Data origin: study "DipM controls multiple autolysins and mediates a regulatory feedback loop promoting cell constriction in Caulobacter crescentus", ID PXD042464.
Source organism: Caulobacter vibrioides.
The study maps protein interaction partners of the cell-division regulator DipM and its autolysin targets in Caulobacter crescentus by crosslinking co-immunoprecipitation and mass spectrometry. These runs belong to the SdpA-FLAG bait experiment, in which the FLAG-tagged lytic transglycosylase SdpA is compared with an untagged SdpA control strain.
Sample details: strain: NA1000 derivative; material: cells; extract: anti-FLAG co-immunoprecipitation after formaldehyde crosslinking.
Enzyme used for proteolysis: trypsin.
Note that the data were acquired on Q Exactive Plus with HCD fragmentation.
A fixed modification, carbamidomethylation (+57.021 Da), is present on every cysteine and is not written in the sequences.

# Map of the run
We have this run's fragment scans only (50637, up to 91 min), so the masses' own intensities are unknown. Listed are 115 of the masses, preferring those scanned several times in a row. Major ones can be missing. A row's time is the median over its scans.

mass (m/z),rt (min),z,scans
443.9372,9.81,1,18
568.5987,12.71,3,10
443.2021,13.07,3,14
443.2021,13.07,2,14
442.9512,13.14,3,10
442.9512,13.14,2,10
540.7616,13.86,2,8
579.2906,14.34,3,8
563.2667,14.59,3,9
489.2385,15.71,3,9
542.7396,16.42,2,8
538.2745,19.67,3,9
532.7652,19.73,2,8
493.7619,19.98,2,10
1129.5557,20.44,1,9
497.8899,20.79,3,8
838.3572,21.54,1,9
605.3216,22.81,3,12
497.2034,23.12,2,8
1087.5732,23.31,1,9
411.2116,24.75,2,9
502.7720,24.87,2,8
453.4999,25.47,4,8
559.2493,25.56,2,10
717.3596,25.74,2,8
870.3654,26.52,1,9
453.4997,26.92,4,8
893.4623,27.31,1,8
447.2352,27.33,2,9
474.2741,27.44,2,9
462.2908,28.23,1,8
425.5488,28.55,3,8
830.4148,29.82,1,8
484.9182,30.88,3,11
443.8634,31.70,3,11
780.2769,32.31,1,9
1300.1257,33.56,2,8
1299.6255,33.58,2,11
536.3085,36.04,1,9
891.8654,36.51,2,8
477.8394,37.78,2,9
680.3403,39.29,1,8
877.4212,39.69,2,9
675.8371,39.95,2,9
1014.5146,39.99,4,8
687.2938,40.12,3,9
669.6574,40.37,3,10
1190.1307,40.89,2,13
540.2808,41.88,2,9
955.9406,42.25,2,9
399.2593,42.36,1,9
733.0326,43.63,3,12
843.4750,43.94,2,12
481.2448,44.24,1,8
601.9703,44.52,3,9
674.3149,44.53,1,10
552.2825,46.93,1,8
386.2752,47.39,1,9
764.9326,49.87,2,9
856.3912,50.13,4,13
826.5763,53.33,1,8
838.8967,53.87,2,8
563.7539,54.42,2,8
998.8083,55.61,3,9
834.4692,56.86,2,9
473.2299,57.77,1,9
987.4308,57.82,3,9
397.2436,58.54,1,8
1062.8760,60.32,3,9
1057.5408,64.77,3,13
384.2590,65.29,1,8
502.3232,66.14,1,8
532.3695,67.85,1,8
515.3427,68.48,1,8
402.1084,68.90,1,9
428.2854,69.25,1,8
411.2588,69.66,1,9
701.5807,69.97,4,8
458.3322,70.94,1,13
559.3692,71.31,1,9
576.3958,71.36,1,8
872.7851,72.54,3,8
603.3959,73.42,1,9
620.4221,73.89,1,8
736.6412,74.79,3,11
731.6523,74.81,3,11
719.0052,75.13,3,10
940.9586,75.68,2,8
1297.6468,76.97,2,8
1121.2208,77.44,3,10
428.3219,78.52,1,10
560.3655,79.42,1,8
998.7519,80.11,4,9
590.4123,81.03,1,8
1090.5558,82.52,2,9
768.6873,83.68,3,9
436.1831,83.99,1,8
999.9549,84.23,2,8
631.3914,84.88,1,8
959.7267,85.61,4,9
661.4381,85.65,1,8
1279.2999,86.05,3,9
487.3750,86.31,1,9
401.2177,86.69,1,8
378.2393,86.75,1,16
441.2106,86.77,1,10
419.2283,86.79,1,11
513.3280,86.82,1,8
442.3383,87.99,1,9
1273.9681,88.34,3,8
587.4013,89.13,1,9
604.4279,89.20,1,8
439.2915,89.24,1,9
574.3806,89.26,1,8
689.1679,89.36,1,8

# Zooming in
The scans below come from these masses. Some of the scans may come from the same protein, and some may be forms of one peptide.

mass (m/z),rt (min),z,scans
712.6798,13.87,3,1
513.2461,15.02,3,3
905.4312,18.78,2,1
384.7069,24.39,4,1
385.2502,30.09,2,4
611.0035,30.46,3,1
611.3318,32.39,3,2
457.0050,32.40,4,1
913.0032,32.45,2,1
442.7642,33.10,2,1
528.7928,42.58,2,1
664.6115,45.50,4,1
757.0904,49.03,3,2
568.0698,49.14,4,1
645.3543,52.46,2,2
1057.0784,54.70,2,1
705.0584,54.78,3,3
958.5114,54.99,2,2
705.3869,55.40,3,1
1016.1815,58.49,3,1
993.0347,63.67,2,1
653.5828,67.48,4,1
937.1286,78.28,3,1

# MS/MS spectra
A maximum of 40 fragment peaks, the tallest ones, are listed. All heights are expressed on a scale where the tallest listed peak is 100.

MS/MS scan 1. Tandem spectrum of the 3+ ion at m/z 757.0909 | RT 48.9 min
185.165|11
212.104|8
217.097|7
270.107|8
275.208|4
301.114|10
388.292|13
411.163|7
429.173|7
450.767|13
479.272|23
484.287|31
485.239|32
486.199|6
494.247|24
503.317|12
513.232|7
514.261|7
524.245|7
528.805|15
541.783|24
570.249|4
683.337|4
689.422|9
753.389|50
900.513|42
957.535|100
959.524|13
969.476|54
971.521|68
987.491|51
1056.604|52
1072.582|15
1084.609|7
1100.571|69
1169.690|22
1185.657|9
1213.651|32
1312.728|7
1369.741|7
Interpreted peaks: 212.10 is internal-PN | 270.11 is internal-PGD | 275.21 is y2 | 388.29 is y3 | 479.27 is y9++ | 484.29 is b4 | 485.24 is b9-H2O++ | 494.25 is b9++ | 503.32 is y4 | 513.23 is internal-PNSVD | 528.81 is y10++ | 541.78 is b10-H2O++ | 689.42 is y6 | 753.39 is b7 | 900.51 is y8 | 957.54 is y9 | 969.48 is b9-H2O | 987.49 is b9 | 1056.60 is y10 | 1072.58 is a10 | 1100.57 is b10 | 1169.69 is y11 | 1185.66 is a11 | 1213.65 is b11 | 1312.73 is b12 | 1369.74 is b13
Assignment: RVVEPGDFSILVGPNSVDLKK [secure]
Protein: beta-glucosidase (CCNA_03149, A0A0H3CBJ4)

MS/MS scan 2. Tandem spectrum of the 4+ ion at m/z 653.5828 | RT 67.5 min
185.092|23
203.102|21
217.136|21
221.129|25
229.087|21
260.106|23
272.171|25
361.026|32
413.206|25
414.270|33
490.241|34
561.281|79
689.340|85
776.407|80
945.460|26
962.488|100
Interpreted peaks: 185.09 is b2-H2O | 203.10 is b2 | 413.21 is internal-PSDL | 776.41 is y6 | 945.46 is y7-NH3 | 962.49 is y7
Assignment: TTVTFEIKPSDLWMWNLDMKR [uncertain]
Protein: beta-glucosidase (CCNA_03149, A0A0H3CBJ4), if the peptide is right

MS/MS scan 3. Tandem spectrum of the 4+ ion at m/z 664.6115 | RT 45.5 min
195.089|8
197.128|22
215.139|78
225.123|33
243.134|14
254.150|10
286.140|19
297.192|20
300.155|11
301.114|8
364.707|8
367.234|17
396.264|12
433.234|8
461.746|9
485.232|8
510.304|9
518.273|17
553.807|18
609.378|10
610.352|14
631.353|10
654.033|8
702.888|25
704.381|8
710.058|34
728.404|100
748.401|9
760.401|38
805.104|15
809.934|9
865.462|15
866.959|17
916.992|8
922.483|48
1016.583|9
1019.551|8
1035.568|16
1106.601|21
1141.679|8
Interpreted peaks: 195.09 is internal-GH | 215.14 is a2 | 225.12 is b2-H2O | 243.13 is b2 | 286.14 is internal-GLD | 297.19 is internal-PAK | 300.16 is b3 | 301.11 is internal-N[Deamidated]GGA | 364.71 is y8++ | 396.26 is internal-PAKV | 433.23 is y9++ | 461.75 is y10++ | 510.30 is internal-PAKVN | 518.27 is y6 | 553.81 is y12++ | 610.35 is y13++ | 631.35 is y7 | 654.03 is y21+++ | 702.89 is y16++ | 710.06 is y23+++ | 728.40 is y8 | 748.40 is y24+++ | 760.40 is y17++ | 805.10 is y26+++ | 809.93 is y18++ | 865.46 is y9 | 866.96 is y19++ | 922.48 is y10 | 1019.55 is b10-H2O | 1035.57 is y11 | 1106.60 is y12
Assignment: ELGLDPAKVNVN[Deamidated]GGAIAIGHPIGASGAR [secure]
Protein: Acetyl-CoA acetyltransferase (CCNA_00544, A0A0H3C5Q0)

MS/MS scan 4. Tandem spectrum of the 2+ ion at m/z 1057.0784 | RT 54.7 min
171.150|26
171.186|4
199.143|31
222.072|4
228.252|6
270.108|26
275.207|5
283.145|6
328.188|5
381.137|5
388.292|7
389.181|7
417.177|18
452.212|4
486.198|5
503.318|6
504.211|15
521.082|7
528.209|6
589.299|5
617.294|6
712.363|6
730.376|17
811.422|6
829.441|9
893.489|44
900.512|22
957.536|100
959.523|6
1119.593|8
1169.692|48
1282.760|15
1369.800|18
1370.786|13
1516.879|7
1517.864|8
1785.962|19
Relative to scan 1, the neutral mass is about 156.11 Da lighter. Shared peaks include that scan's y2, y3, y4, y8, y9 and y11.
Interpreted peaks: 171.15 is a2 | 199.14 is b2 | 270.11 is internal-PGD | 275.21 is y2 | 328.19 is b3 | 388.29 is y3 | 417.18 is internal-PGDF | 503.32 is y4 | 504.21 is internal-PGDFS | 617.29 is internal-PGDFSI | 893.49 is y17++ | 900.51 is y8 | 957.54 is y9 | 1169.69 is y11 | 1282.76 is y12 | 1369.80 is y13 | 1516.88 is y14 | 1785.96 is y17
Assignment: VVEPGDFSILVGPNSVDLKK [secure]
Protein: beta-glucosidase (CCNA_03149, A0A0H3CBJ4)

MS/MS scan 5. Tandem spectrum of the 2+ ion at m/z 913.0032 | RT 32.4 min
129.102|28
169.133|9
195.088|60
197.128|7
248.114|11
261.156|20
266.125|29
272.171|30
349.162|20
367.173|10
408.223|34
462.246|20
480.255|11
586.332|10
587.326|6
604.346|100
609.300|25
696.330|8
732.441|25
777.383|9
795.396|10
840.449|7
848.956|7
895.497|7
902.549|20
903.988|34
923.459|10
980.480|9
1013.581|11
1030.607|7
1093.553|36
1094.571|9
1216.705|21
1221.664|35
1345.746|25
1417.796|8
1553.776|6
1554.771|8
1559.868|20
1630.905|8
Interpreted peaks: 129.10 is y1-H2O | 169.13 is internal-PV-CO | 195.09 is b2 | 197.13 is internal-PV | 248.11 is b3-H2O | 261.16 is y2 | 266.13 is b3 | 349.16 is b4-H2O | 367.17 is b4 | 408.22 is y3 | 462.25 is b5-H2O | 480.26 is b5 | 604.35 is y5 | 609.30 is b6 | 696.33 is b7 | 732.44 is y6 | 777.38 is b8-H2O | 795.40 is b8 | 902.55 is y8 | 903.99 is p-H2O++ | 923.46 is b9 | 980.48 is b10 | 1013.58 is y9-NH3 | 1030.61 is y9 | 1093.55 is b11 | 1216.71 is y11 | 1221.66 is b12 | 1345.75 is y12 | 1559.87 is y14 | 1630.91 is y15
Assignment: HGATIESVQGLKPVFNK [secure]
Protein: Acetyl-CoA acetyltransferase (CCNA_00544, A0A0H3C5Q0)

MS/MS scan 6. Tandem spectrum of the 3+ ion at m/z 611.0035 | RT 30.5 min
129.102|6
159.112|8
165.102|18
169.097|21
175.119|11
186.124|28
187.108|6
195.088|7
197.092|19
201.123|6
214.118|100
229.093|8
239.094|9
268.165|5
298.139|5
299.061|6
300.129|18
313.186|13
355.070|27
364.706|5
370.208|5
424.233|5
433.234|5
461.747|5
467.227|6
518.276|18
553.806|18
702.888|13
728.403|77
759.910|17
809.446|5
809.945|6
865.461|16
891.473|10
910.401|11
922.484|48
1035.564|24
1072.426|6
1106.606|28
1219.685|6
Relative to scan 3, the neutral mass is about 824.43 Da lighter. Recurring here: scan 3's y9, y9++, y10, y10++, y11, y12, y12++ and y16++.
Interpreted peaks: 175.12 is y1 | 186.12 is a2 | 195.09 is internal-GH | 197.09 is b2-NH3 | 214.12 is b2 | 229.09 is internal-NGG | 268.17 is internal-PIG | 300.13 is internal-NGGA | 313.19 is b3 | 364.71 is y8++ | 424.23 is y9-H2O++ | 433.23 is y9++ | 461.75 is y10++ | 467.23 is b5-NH3 | 553.81 is y12++ | 702.89 is y16++ | 728.40 is y8 | 759.91 is y17++ | 809.45 is y18++ | 809.95 is y18++ isotope | 865.46 is y9 | 922.48 is y10 | 1035.56 is y11 | 1106.61 is y12 | 1219.69 is y13
Assignment: VNVNGGAIAIGHPIGASGAR [secure]
Protein: Acetyl-CoA acetyltransferase (CCNA_00544, A0A0H3C5Q0)

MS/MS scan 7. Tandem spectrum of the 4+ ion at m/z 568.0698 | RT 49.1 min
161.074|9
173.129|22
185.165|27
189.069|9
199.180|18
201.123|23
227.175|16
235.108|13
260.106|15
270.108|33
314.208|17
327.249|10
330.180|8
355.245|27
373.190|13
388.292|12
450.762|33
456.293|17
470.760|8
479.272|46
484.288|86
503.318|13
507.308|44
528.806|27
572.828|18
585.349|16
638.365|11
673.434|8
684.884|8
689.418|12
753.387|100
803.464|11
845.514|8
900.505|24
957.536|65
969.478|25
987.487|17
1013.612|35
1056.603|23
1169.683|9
Same neutral mass as scan 1, in a different charge state and at about the same time. The peaks in common include scan 1's y3, y4, y6, y9, y9++, y10, y10++ and y11.
Interpreted peaks: 173.13 is internal-SI-CO | 199.18 is internal-IL-CO | 201.12 is internal-SI | 227.18 is internal-IL | 235.11 is internal-FS | 270.11 is internal-PGD | 314.21 is internal-SIL | 327.25 is a3 | 355.25 is b3 | 388.29 is y3 | 450.76 is y8++ | 456.29 is a4 | 470.76 is y9-NH3++ | 479.27 is y9++ | 484.29 is b4 | 503.32 is y4 | 528.81 is y10++ | 585.35 is y11++ | 638.37 is b6 | 689.42 is y6 | 753.39 is b7 | 803.46 is y7 | 957.54 is y9 | 969.48 is b9-H2O | 987.49 is b9 | 1056.60 is y10 | 1169.68 is y11
Assignment: RVVEPGDFSILVGPNSVDLKK [secure]
Protein: beta-glucosidase (CCNA_03149, A0A0H3CBJ4)

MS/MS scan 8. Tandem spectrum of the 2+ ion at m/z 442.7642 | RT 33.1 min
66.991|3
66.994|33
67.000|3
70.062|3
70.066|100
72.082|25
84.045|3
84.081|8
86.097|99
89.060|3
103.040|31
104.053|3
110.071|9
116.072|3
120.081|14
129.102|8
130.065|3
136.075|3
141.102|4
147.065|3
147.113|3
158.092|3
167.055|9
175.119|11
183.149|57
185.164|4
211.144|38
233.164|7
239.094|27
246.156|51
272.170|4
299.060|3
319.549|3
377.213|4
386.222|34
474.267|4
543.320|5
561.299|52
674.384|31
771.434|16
Interpreted peaks: 70.07 is imm. P | 86.10 is imm. L/I | 158.09 is y1-NH3 | 175.12 is y1 | 183.15 is a2 | 211.14 is b2 | 246.16 is y2 | 377.21 is y7-H2O++ | 386.22 is y7++ | 474.27 is y4 | 561.30 is y5 | 674.38 is y6 | 771.43 is y7
Assignment: LPLSIDAR [secure]
Protein: Translocation and assembly module TamB C-terminal domain-containing protein (CCNA_01676, A0A0H3C8I6)

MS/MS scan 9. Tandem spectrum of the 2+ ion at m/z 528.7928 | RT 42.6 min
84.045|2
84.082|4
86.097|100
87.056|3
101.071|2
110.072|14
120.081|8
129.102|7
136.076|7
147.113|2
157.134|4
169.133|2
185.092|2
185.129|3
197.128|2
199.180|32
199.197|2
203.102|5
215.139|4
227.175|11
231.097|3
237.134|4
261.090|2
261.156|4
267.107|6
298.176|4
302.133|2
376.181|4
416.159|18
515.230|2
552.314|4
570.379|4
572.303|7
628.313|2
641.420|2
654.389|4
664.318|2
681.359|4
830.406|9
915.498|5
Interpreted peaks: 84.05 is imm. E-H2O | 86.10 is imm. L/I | 110.07 is imm. H | 185.09 is internal-TT-H2O | 197.13 is internal-LT-H2O | 199.18 is a2 | 203.10 is internal-TT | 215.14 is internal-LT | 227.18 is b2 | 237.13 is internal-VH | 261.09 is y2-H2O | 267.11 is internal-HE | 416.16 is y3 | 515.23 is y4 | 628.31 is y5 | 641.42 is b6 | 830.41 is y7
Assignment: ILTTLVHEM [probable]
Protein: Acetyl-CoA acetyltransferase (CCNA_00544, A0A0H3C5Q0)

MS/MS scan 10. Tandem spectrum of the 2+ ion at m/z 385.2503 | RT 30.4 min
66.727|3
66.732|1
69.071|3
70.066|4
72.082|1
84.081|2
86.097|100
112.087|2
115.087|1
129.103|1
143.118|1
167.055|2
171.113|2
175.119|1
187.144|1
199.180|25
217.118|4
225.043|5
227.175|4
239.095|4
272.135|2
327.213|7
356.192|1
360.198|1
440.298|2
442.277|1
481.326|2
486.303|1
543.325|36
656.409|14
Interpreted peaks: 70.07 is imm. P | 86.10 is imm. L/I | 112.09 is imm. R-NH3 | 143.12 is internal-LG-CO | 171.11 is internal-LG | 175.12 is y1 | 199.18 is a2 | 227.18 is b2 | 356.19 is y3-NH3 | 486.30 is y4 | 543.33 is y5 | 656.41 is y6
Assignment: LLGLTPR [secure]
Protein: Translocation and assembly module TamB C-terminal domain-containing protein (CCNA_01676, A0A0H3C8I6)

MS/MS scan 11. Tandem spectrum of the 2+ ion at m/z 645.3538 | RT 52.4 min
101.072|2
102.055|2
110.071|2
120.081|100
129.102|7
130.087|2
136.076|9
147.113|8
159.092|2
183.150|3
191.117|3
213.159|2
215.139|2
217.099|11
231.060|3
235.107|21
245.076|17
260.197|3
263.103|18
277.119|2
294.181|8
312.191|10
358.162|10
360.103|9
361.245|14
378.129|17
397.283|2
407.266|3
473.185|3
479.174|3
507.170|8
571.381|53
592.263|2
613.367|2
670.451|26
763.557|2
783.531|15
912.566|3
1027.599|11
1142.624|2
Interpreted peaks: 102.06 is imm. E | 120.08 is imm. F | 129.10 is y1-H2O | 130.09 is y1-NH3 | 147.11 is y1 | 213.16 is internal-IV | 215.14 is internal-IT | 231.06 is internal-DD | 235.11 is a2 | 245.08 is internal-DE | 260.20 is y2 | 263.10 is b2 | 294.18 is internal-PIT-H2O | 312.19 is internal-PIT | 358.16 is internal-DEI | 360.10 is internal-DDE | 361.25 is y3 | 378.13 is b3 | 473.19 is internal-DDEI | 479.17 is a4 | 507.17 is b4 | 571.38 is y5 | 670.45 is y6 | 783.53 is y7 | 912.57 is y8 | 1027.60 is y9 | 1142.62 is y10
Assignment: FDDEIVPITIK [secure]
Protein: Acetyl-CoA acetyltransferase (CCNA_00544, A0A0H3C5Q0)

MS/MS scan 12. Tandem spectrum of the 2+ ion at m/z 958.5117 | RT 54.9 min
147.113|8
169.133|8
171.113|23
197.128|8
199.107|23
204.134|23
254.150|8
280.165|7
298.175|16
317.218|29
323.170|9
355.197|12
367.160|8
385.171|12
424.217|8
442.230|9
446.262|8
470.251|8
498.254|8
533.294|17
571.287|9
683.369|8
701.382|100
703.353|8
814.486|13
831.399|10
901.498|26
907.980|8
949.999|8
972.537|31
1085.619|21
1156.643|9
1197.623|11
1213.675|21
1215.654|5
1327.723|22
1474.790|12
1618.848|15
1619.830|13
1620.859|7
Interpreted peaks: 147.11 is y1 | 169.13 is internal-PV-CO | 171.11 is a2 | 197.13 is internal-PV | 199.11 is b2 | 204.13 is y2 | 254.15 is internal-PVG | 280.17 is b3-H2O | 298.18 is b3 | 317.22 is y3 | 355.20 is b4 | 385.17 is internal-PASE | 424.22 is b5-H2O | 442.23 is b5 | 446.26 is y4 | 498.25 is internal-PASEL | 533.29 is y5 | 571.29 is b6-H2O | 683.37 is y7-H2O | 701.38 is y7 | 831.40 is b9 | 901.50 is y9 | 907.98 is y19++ | 950.00 is p-NH3++ | 972.54 is y10 | 1085.62 is y11 | 1156.64 is y12 | 1197.62 is b13-H2O | 1213.68 is y13 | 1327.72 is y14 | 1474.79 is y15 | 1618.85 is y17
Assignment: TPVGSFNGALASLPASELGK [secure]
Protein: Acetyl-CoA acetyltransferase (CCNA_00544, A0A0H3C5Q0)

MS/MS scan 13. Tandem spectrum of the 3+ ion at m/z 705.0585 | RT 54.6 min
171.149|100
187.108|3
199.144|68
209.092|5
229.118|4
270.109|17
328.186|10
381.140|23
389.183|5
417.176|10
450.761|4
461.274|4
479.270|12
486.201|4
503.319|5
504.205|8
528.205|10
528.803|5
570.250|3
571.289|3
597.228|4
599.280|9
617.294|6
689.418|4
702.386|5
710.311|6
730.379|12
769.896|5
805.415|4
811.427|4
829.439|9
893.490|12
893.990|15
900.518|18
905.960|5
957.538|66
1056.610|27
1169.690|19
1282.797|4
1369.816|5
The same neutral mass as scan 4, in a different charge state and at about the same time. The peaks in common include scan 4's b2, b3, y4, y8, y9, y11, y13 and y17++.
Interpreted peaks: 171.15 is a2 | 187.11 is internal-SV | 199.14 is b2 | 229.12 is internal-VE | 270.11 is internal-PGD | 328.19 is b3 | 417.18 is internal-PGDF | 450.76 is y8++ | 461.27 is internal-FSIL | 479.27 is y9++ | 503.32 is y4 | 528.80 is y10++ | 617.29 is internal-PGDFSI | 689.42 is y6 | 893.49 is y17++ | 893.99 is y17++ isotope | 900.52 is y8 | 957.54 is y9 | 1056.61 is y10 | 1169.69 is y11 | 1369.82 is y13
Assignment: VVEPGDFSILVGPNSVDLKK [secure]
Protein: beta-glucosidase (CCNA_03149, A0A0H3CBJ4)

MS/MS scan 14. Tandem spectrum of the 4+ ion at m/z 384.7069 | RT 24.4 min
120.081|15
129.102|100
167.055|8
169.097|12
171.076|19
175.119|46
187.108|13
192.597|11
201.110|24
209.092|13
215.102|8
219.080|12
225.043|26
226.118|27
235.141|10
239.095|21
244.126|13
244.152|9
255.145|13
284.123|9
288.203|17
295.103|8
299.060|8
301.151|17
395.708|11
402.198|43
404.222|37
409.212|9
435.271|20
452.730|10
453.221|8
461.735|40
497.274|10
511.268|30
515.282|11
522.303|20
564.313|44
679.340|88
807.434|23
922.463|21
Interpreted peaks: 120.08 is imm. F | 169.10 is b2-NH3 | 175.12 is y1 | 187.11 is internal-VD-CO | 192.60 is b4-H2O++ | 215.10 is internal-VD | 284.12 is b3-NH3 | 288.20 is y2 | 301.15 is b3 | 395.71 is y6-NH3++ | 402.20 is b4 | 404.22 is y6++ | 435.27 is y3 | 452.73 is y7-H2O++ | 453.22 is y7-NH3++ | 461.74 is y7++ | 497.27 is b5-H2O | 511.27 is y8++ | 515.28 is b5 | 564.31 is y4 | 679.34 is y5 | 807.43 is y6 | 922.46 is y7
Assignment: KGDTIVDKDEFIR [secure]
Protein: Acetyl-CoA acetyltransferase (CCNA_00544, A0A0H3C5Q0)

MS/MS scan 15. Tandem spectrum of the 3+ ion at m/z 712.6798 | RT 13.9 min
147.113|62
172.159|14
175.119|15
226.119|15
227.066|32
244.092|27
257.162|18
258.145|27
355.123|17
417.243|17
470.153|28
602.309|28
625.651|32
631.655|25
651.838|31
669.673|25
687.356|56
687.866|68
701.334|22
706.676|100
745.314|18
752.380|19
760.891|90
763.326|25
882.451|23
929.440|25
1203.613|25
Interpreted peaks: 147.11 is y1 | 227.07 is b2-H2O | 244.09 is internal-DQ | 257.16 is y2-H2O | 258.15 is y2-NH3 | 355.12 is b3-H2O | 417.24 is y4 | 470.15 is b4-H2O | 602.31 is y11++ | 651.84 is y12++ | 687.36 is y13++ | 706.68 is p-H2O+++ | 745.31 is b6-H2O | 752.38 is y14-NH3++ | 760.89 is y14++ | 763.33 is b6 | 882.45 is y16++ | 1203.61 is y11
Assignment: EDQDKFAVTSQNRAEAAQK [probable]
Protein: Acetyl-CoA acetyltransferase (CCNA_00544, A0A0H3C5Q0)

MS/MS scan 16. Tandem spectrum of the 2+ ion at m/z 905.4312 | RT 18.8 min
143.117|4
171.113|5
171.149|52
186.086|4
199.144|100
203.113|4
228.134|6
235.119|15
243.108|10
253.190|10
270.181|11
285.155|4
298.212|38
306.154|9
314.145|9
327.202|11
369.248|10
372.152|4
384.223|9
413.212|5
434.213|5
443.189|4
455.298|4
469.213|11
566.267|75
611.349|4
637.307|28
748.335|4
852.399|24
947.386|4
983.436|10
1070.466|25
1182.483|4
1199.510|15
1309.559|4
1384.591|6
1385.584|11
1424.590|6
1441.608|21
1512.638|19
Interpreted peaks: 143.12 is internal-VA-CO | 171.11 is internal-VA | 171.15 is a2 | 186.09 is internal-GQ | 199.14 is b2 | 228.13 is internal-VAG | 235.12 is internal-PH | 243.11 is y2-H2O | 270.18 is internal-VVA | 285.16 is internal-VAGG | 298.21 is b3 | 306.15 is internal-APH | 314.15 is y3-H2O | 327.20 is internal-VVAG | 369.25 is b4 | 372.15 is internal-GGQE | 434.21 is internal-QAPH | 469.21 is y4 | 566.27 is y5 | 611.35 is b7 | 637.31 is y6 | 748.34 is y7-NH3 | 852.40 is y8 | 983.44 is y9 | 1070.47 is y10 | 1182.48 is y11-NH3 | 1199.51 is y11 | 1309.56 is y12-H2O | 1384.59 is y13 | 1424.59 is y14-NH3 | 1441.61 is y14 | 1512.64 is y15
Assignment: VVVAGGQESMSQAPHAQN [secure]
Protein: Acetyl-CoA acetyltransferase (CCNA_00544, A0A0H3C5Q0)

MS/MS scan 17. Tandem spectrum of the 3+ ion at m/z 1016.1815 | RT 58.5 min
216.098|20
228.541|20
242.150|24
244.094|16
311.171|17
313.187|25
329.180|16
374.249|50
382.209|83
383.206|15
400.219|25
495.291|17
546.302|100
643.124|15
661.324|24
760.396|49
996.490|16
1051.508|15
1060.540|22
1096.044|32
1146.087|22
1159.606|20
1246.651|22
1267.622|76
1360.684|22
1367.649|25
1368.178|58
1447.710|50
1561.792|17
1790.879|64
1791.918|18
Interpreted peaks: 216.10 is internal-QS | 242.15 is internal-LQ | 244.09 is internal-DQ | 311.17 is internal-LQS-H2O | 313.19 is b3 | 329.18 is internal-LQS | 374.25 is y3 | 382.21 is b4-H2O | 400.22 is b4 | 495.29 is b5-H2O | 546.30 is y5 | 661.32 is y6 | 760.40 is y7 | 1051.51 is y20-NH3++ | 1146.09 is y22++ | 1159.61 is y11 | 1246.65 is y12 | 1267.62 is y24++ | 1360.68 is y13 | 1447.71 is y14 | 1790.88 is y17
Assignment: ALQSIDQTAQSITELSNSANTLVDGDAKR [probable]
Protein: ABC membrane transporter, periplasmic component (CCNA_02405, A0A0H3C9P7)

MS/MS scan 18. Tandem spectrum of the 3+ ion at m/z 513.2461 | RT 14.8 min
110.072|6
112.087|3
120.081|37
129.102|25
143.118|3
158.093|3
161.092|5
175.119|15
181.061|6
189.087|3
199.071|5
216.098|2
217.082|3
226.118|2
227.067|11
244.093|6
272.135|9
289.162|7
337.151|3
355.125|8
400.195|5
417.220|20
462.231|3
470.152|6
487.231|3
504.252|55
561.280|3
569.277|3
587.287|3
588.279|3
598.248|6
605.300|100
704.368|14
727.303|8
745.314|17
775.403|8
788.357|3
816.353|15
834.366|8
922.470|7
Interpreted peaks: 112.09 is imm. R-NH3 | 120.08 is imm. F | 158.09 is y1-NH3 | 161.09 is internal-TS-CO | 175.12 is y1 | 189.09 is internal-TS | 216.10 is internal-SQ | 217.08 is a2 | 227.07 is b2-H2O | 244.09 is internal-DQ | 272.14 is y2-NH3 | 289.16 is y2 | 355.13 is b3-H2O | 400.20 is y3-NH3 | 417.22 is y3 | 462.23 is internal-DKFA | 470.15 is b4-H2O | 487.23 is y4-NH3 | 504.25 is y4 | 587.29 is y5-H2O | 598.25 is b5-H2O | 605.30 is y5 | 704.37 is y6 | 745.31 is b6-H2O | 775.40 is y7 | 816.35 is b7-H2O | 834.37 is b7 | 922.47 is y8
Assignment: EDQDKFAVTSQNR [secure]
Protein: Acetyl-CoA acetyltransferase (CCNA_00544, A0A0H3C5Q0)

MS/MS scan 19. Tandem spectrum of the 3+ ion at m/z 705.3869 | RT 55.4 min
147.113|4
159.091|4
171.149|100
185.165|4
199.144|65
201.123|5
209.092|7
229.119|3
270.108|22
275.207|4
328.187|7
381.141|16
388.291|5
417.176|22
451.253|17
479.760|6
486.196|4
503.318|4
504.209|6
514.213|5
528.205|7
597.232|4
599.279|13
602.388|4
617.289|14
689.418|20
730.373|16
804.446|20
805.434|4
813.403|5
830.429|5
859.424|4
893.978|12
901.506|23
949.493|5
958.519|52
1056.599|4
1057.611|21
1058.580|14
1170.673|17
Compared with scan 13, this peptide measures about 0.99 Da heavier. The peaks in common include that scan's b2, b3, y4 and y6. Moved by the same mass, divided by the ion's charge: scan 13's y8 to 901.51, y8++ to 451.25, y9 to 958.52, y9++ to 479.76, y11 to 1170.67.
Interpreted peaks: 147.11 is y1 | 171.15 is a2 | 199.14 is b2 | 201.12 is internal-SI | 229.12 is internal-VE | 270.11 is internal-PGD | 275.21 is y2 | 328.19 is b3 | 388.29 is y3 | 417.18 is internal-PGDF | 451.25 is y8++ | 479.76 is y9++ | 503.32 is y4 | 504.21 is internal-PGDFS | 514.21 is internal-PN[Deamidated]SVD | 602.39 is y5 | 617.29 is internal-PGDFSI | 689.42 is y6 | 804.45 is y7 | 893.98 is y17++ | 901.51 is y8 | 949.49 is y18-H2O++ | 958.52 is y9 | 1170.67 is y11
Assignment: VVEPGDFSILVGPN[Deamidated]SVDLKK [secure]
Protein: beta-glucosidase (CCNA_03149, A0A0H3CBJ4)

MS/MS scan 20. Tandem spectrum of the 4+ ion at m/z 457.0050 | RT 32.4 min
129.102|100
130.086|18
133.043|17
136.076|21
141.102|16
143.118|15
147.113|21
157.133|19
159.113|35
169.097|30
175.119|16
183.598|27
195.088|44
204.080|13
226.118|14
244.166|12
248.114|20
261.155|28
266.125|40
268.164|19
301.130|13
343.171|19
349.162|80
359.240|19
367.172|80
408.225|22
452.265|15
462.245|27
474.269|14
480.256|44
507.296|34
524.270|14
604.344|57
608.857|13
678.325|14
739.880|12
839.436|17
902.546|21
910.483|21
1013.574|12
The same neutral mass as scan 5, at another charge and at about the same time. The peaks in common include scan 5's b2, b3, b4, b5, y2, y3, y5 and y8.
Interpreted peaks: 129.10 is y1-H2O | 130.09 is y1-NH3 | 147.11 is y1 | 195.09 is b2 | 248.11 is b3-H2O | 261.16 is y2 | 266.13 is b3 | 349.16 is b4-H2O | 367.17 is b4 | 408.23 is y3 | 452.27 is a5 | 462.25 is b5-H2O | 480.26 is b5 | 507.30 is y4 | 604.34 is y5 | 608.86 is y11++ | 678.33 is b7-H2O | 902.55 is y8 | 1013.57 is y9-NH3
Assignment: HGATIESVQGLKPVFNK [secure]
Protein: Acetyl-CoA acetyltransferase (CCNA_00544, A0A0H3C5Q0)

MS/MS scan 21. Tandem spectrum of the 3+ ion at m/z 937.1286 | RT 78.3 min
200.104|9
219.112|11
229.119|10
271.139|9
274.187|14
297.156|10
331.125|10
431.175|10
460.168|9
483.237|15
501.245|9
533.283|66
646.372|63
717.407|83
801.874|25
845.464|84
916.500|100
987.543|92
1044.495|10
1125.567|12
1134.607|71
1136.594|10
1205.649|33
Interpreted peaks: 200.10 is internal-AQ | 219.11 is internal-AF | 229.12 is internal-DL | 271.14 is internal-AAQ | 274.19 is y2 | 331.13 is internal-ESN | 431.18 is internal-SDLD | 460.17 is internal-ESNE | 483.24 is b5-H2O | 501.25 is b5 | 533.28 is y4 | 646.37 is y5 | 717.41 is y6 | 845.46 is y7 | 916.50 is y8 | 987.54 is y9 | 1044.50 is b10 | 1125.57 is b11-H2O | 1134.61 is y10 | 1205.65 is y11
Assignment: AGWSVSDLDLVESNEAFAAQALCVVR selected as M+2 [probable]
Protein: Acetyl-CoA acetyltransferase (CCNA_00544, A0A0H3C5Q0)

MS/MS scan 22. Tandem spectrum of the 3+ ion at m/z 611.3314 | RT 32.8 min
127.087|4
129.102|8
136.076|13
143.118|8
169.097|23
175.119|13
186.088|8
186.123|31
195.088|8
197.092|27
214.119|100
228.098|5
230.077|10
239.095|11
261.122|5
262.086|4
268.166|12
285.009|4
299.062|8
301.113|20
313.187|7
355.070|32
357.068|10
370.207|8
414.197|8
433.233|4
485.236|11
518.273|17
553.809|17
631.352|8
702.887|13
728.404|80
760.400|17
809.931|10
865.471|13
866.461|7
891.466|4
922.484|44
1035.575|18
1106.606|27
Relative to scan 6, this peptide measures about 0.98 Da heavier. Shared peaks include scan 6's y8, y9, y9++, y10, y11, y12, y12++ and y16++. Shifted by that mass, divided by the ion's charge: scan 6's y17++ to 760.40, y18++ to 809.93.
Interpreted peaks: 175.12 is y1 | 186.09 is internal-GGA | 186.12 is a2 | 195.09 is internal-GH | 197.09 is b2-NH3 | 214.12 is b2 | 230.08 is internal-N[Deamidated]GG | 268.17 is internal-PIG | 301.11 is internal-N[Deamidated]GGA | 313.19 is b3 | 433.23 is y9++ | 485.24 is b5 | 518.27 is y6 | 553.81 is y12++ | 631.35 is y7 | 702.89 is y16++ | 728.40 is y8 | 760.40 is y17++ | 809.93 is y18++ | 865.47 is y9 | 922.48 is y10 | 1035.58 is y11 | 1106.61 is y12
Assignment: VNVN[Deamidated]GGAIAIGHPIGASGAR [secure]
Protein: Acetyl-CoA acetyltransferase (CCNA_00544, A0A0H3C5Q0)

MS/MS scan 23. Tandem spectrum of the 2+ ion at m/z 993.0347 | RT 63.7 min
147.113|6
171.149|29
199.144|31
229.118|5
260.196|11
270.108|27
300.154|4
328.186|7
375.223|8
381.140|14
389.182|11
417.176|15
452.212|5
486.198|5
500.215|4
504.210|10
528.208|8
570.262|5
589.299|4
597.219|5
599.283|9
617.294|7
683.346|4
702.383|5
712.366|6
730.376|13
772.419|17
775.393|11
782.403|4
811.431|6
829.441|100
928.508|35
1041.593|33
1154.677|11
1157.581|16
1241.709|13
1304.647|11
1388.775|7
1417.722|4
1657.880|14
Against scan 4, this peptide measures about 128.09 Da lighter. Shared peaks include scan 4's b2 and b3. Shifted by that mass: scan 4's y3 to 260.20 (y2 here), y4 to 375.22 (y3 here), y8 to 772.42 (y7 here), y9 to 829.44 (y8 here), y11 to 1041.59 (y10 here).
Interpreted peaks: 147.11 is y1 | 171.15 is a2 | 199.14 is b2 | 260.20 is y2 | 270.11 is internal-PGD | 328.19 is b3 | 375.22 is y3 | 417.18 is internal-PGDF | 504.21 is internal-PGDFS | 617.29 is internal-PGDFSI | 772.42 is y7 | 811.43 is y8-H2O | 829.44 is y8 | 928.51 is y9 | 1041.59 is y10 | 1154.68 is y11 | 1241.71 is y12 | 1388.78 is y13 | 1657.88 is y16
Assignment: VVEPGDFSILVGPNSVDLK [secure]
Protein: beta-glucosidase (CCNA_03149, A0A0H3CBJ4)
Likely also present: DIAAQAIFPAVDPLDSTSR/2 at m/z 994.01, with 229.12 is b2 | 300.15 is b3 | 775.39 is y7 | 1157.58 is y11 | 1304.65 is y12 | 1417.72 is y13

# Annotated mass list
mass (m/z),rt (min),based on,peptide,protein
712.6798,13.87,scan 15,EDQDKFAVTSQNRAEAAQK,Acetyl-CoA acetyltransferase (A0A0H3C5Q0)
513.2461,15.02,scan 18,EDQDKFAVTSQNR,Acetyl-CoA acetyltransferase (A0A0H3C5Q0)
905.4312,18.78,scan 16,VVVAGGQESMSQAPHAQN,Acetyl-CoA acetyltransferase (A0A0H3C5Q0)
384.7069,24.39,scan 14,KGDTIVDKDEFIR,Acetyl-CoA acetyltransferase (A0A0H3C5Q0)
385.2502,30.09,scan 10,LLGLTPR,Translocation and assembly module TamB C-terminal domain-containing protein (A0A0H3C8I6)
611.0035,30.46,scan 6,VNVNGGAIAIGHPIGASGAR,Acetyl-CoA acetyltransferase (A0A0H3C5Q0)
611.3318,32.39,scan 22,VNVN[Deamidated]GGAIAIGHPIGASGAR,Acetyl-CoA acetyltransferase (A0A0H3C5Q0)
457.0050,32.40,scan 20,HGATIESVQGLKPVFNK,Acetyl-CoA acetyltransferase (A0A0H3C5Q0)
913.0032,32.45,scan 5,HGATIESVQGLKPVFNK,Acetyl-CoA acetyltransferase (A0A0H3C5Q0)
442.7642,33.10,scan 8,LPLSIDAR,Translocation and assembly module TamB C-terminal domain-containing protein (A0A0H3C8I6)
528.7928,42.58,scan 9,ILTTLVHEM,Acetyl-CoA acetyltransferase (A0A0H3C5Q0)
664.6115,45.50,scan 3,ELGLDPAKVNVN[Deamidated]GGAIAIGHPIGASGAR,Acetyl-CoA acetyltransferase (A0A0H3C5Q0)
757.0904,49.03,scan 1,RVVEPGDFSILVGPNSVDLKK,beta-glucosidase (A0A0H3CBJ4)
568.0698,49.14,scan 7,RVVEPGDFSILVGPNSVDLKK,beta-glucosidase (A0A0H3CBJ4)
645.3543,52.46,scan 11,FDDEIVPITIK,Acetyl-CoA acetyltransferase (A0A0H3C5Q0)
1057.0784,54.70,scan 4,VVEPGDFSILVGPNSVDLKK,beta-glucosidase (A0A0H3CBJ4)
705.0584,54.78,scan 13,VVEPGDFSILVGPNSVDLKK,beta-glucosidase (A0A0H3CBJ4)
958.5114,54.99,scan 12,TPVGSFNGALASLPASELGK,Acetyl-CoA acetyltransferase (A0A0H3C5Q0)
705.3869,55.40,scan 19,VVEPGDFSILVGPN[Deamidated]SVDLKK,beta-glucosidase (A0A0H3CBJ4)
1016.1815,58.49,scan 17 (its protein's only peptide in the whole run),ALQSIDQTAQSITELSNSANTLVDGDAKR,"ABC membrane transporter, periplasmic component (A0A0H3C9P7) (rests on one peptide)"
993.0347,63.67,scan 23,VVEPGDFSILVGPNSVDLK,beta-glucosidase (A0A0H3CBJ4)
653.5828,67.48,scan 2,TTVTFEIKPSDLWMWNLDMKR (uncertain),"beta-glucosidase (A0A0H3CBJ4), if the peptide is right"
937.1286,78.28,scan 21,AGWSVSDLDLVESNEAFAAQALCVVR selected as M+2,Acetyl-CoA acetyltransferase (A0A0H3C5Q0)

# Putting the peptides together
- Scans 1, 4, 7, 13, 19 and 23: 3 peptides of beta-glucosidase (CCNA_03149, A0A0H3CBJ4). These scans cover residues 780-800 of its 806 residues. Scan 2 may belong here too.
- Scans 3, 5, 6, 9, 11, 12, 14, 15, 16, 18, 20, 21 and 22: 11 peptides of Acetyl-CoA acetyltransferase (CCNA_00544, A0A0H3C5Q0). These scans cover residues 12-31, 109-126, 172-190, 194-204, 207-236 and 302-364 of its 391 residues.
- Scans 8 and 10: 2 peptides of Translocation and assembly module TamB C-terminal domain-containing protein (CCNA_01676, A0A0H3C8I6). These scans cover residues 525-531 and 759-766 of its 1373 residues.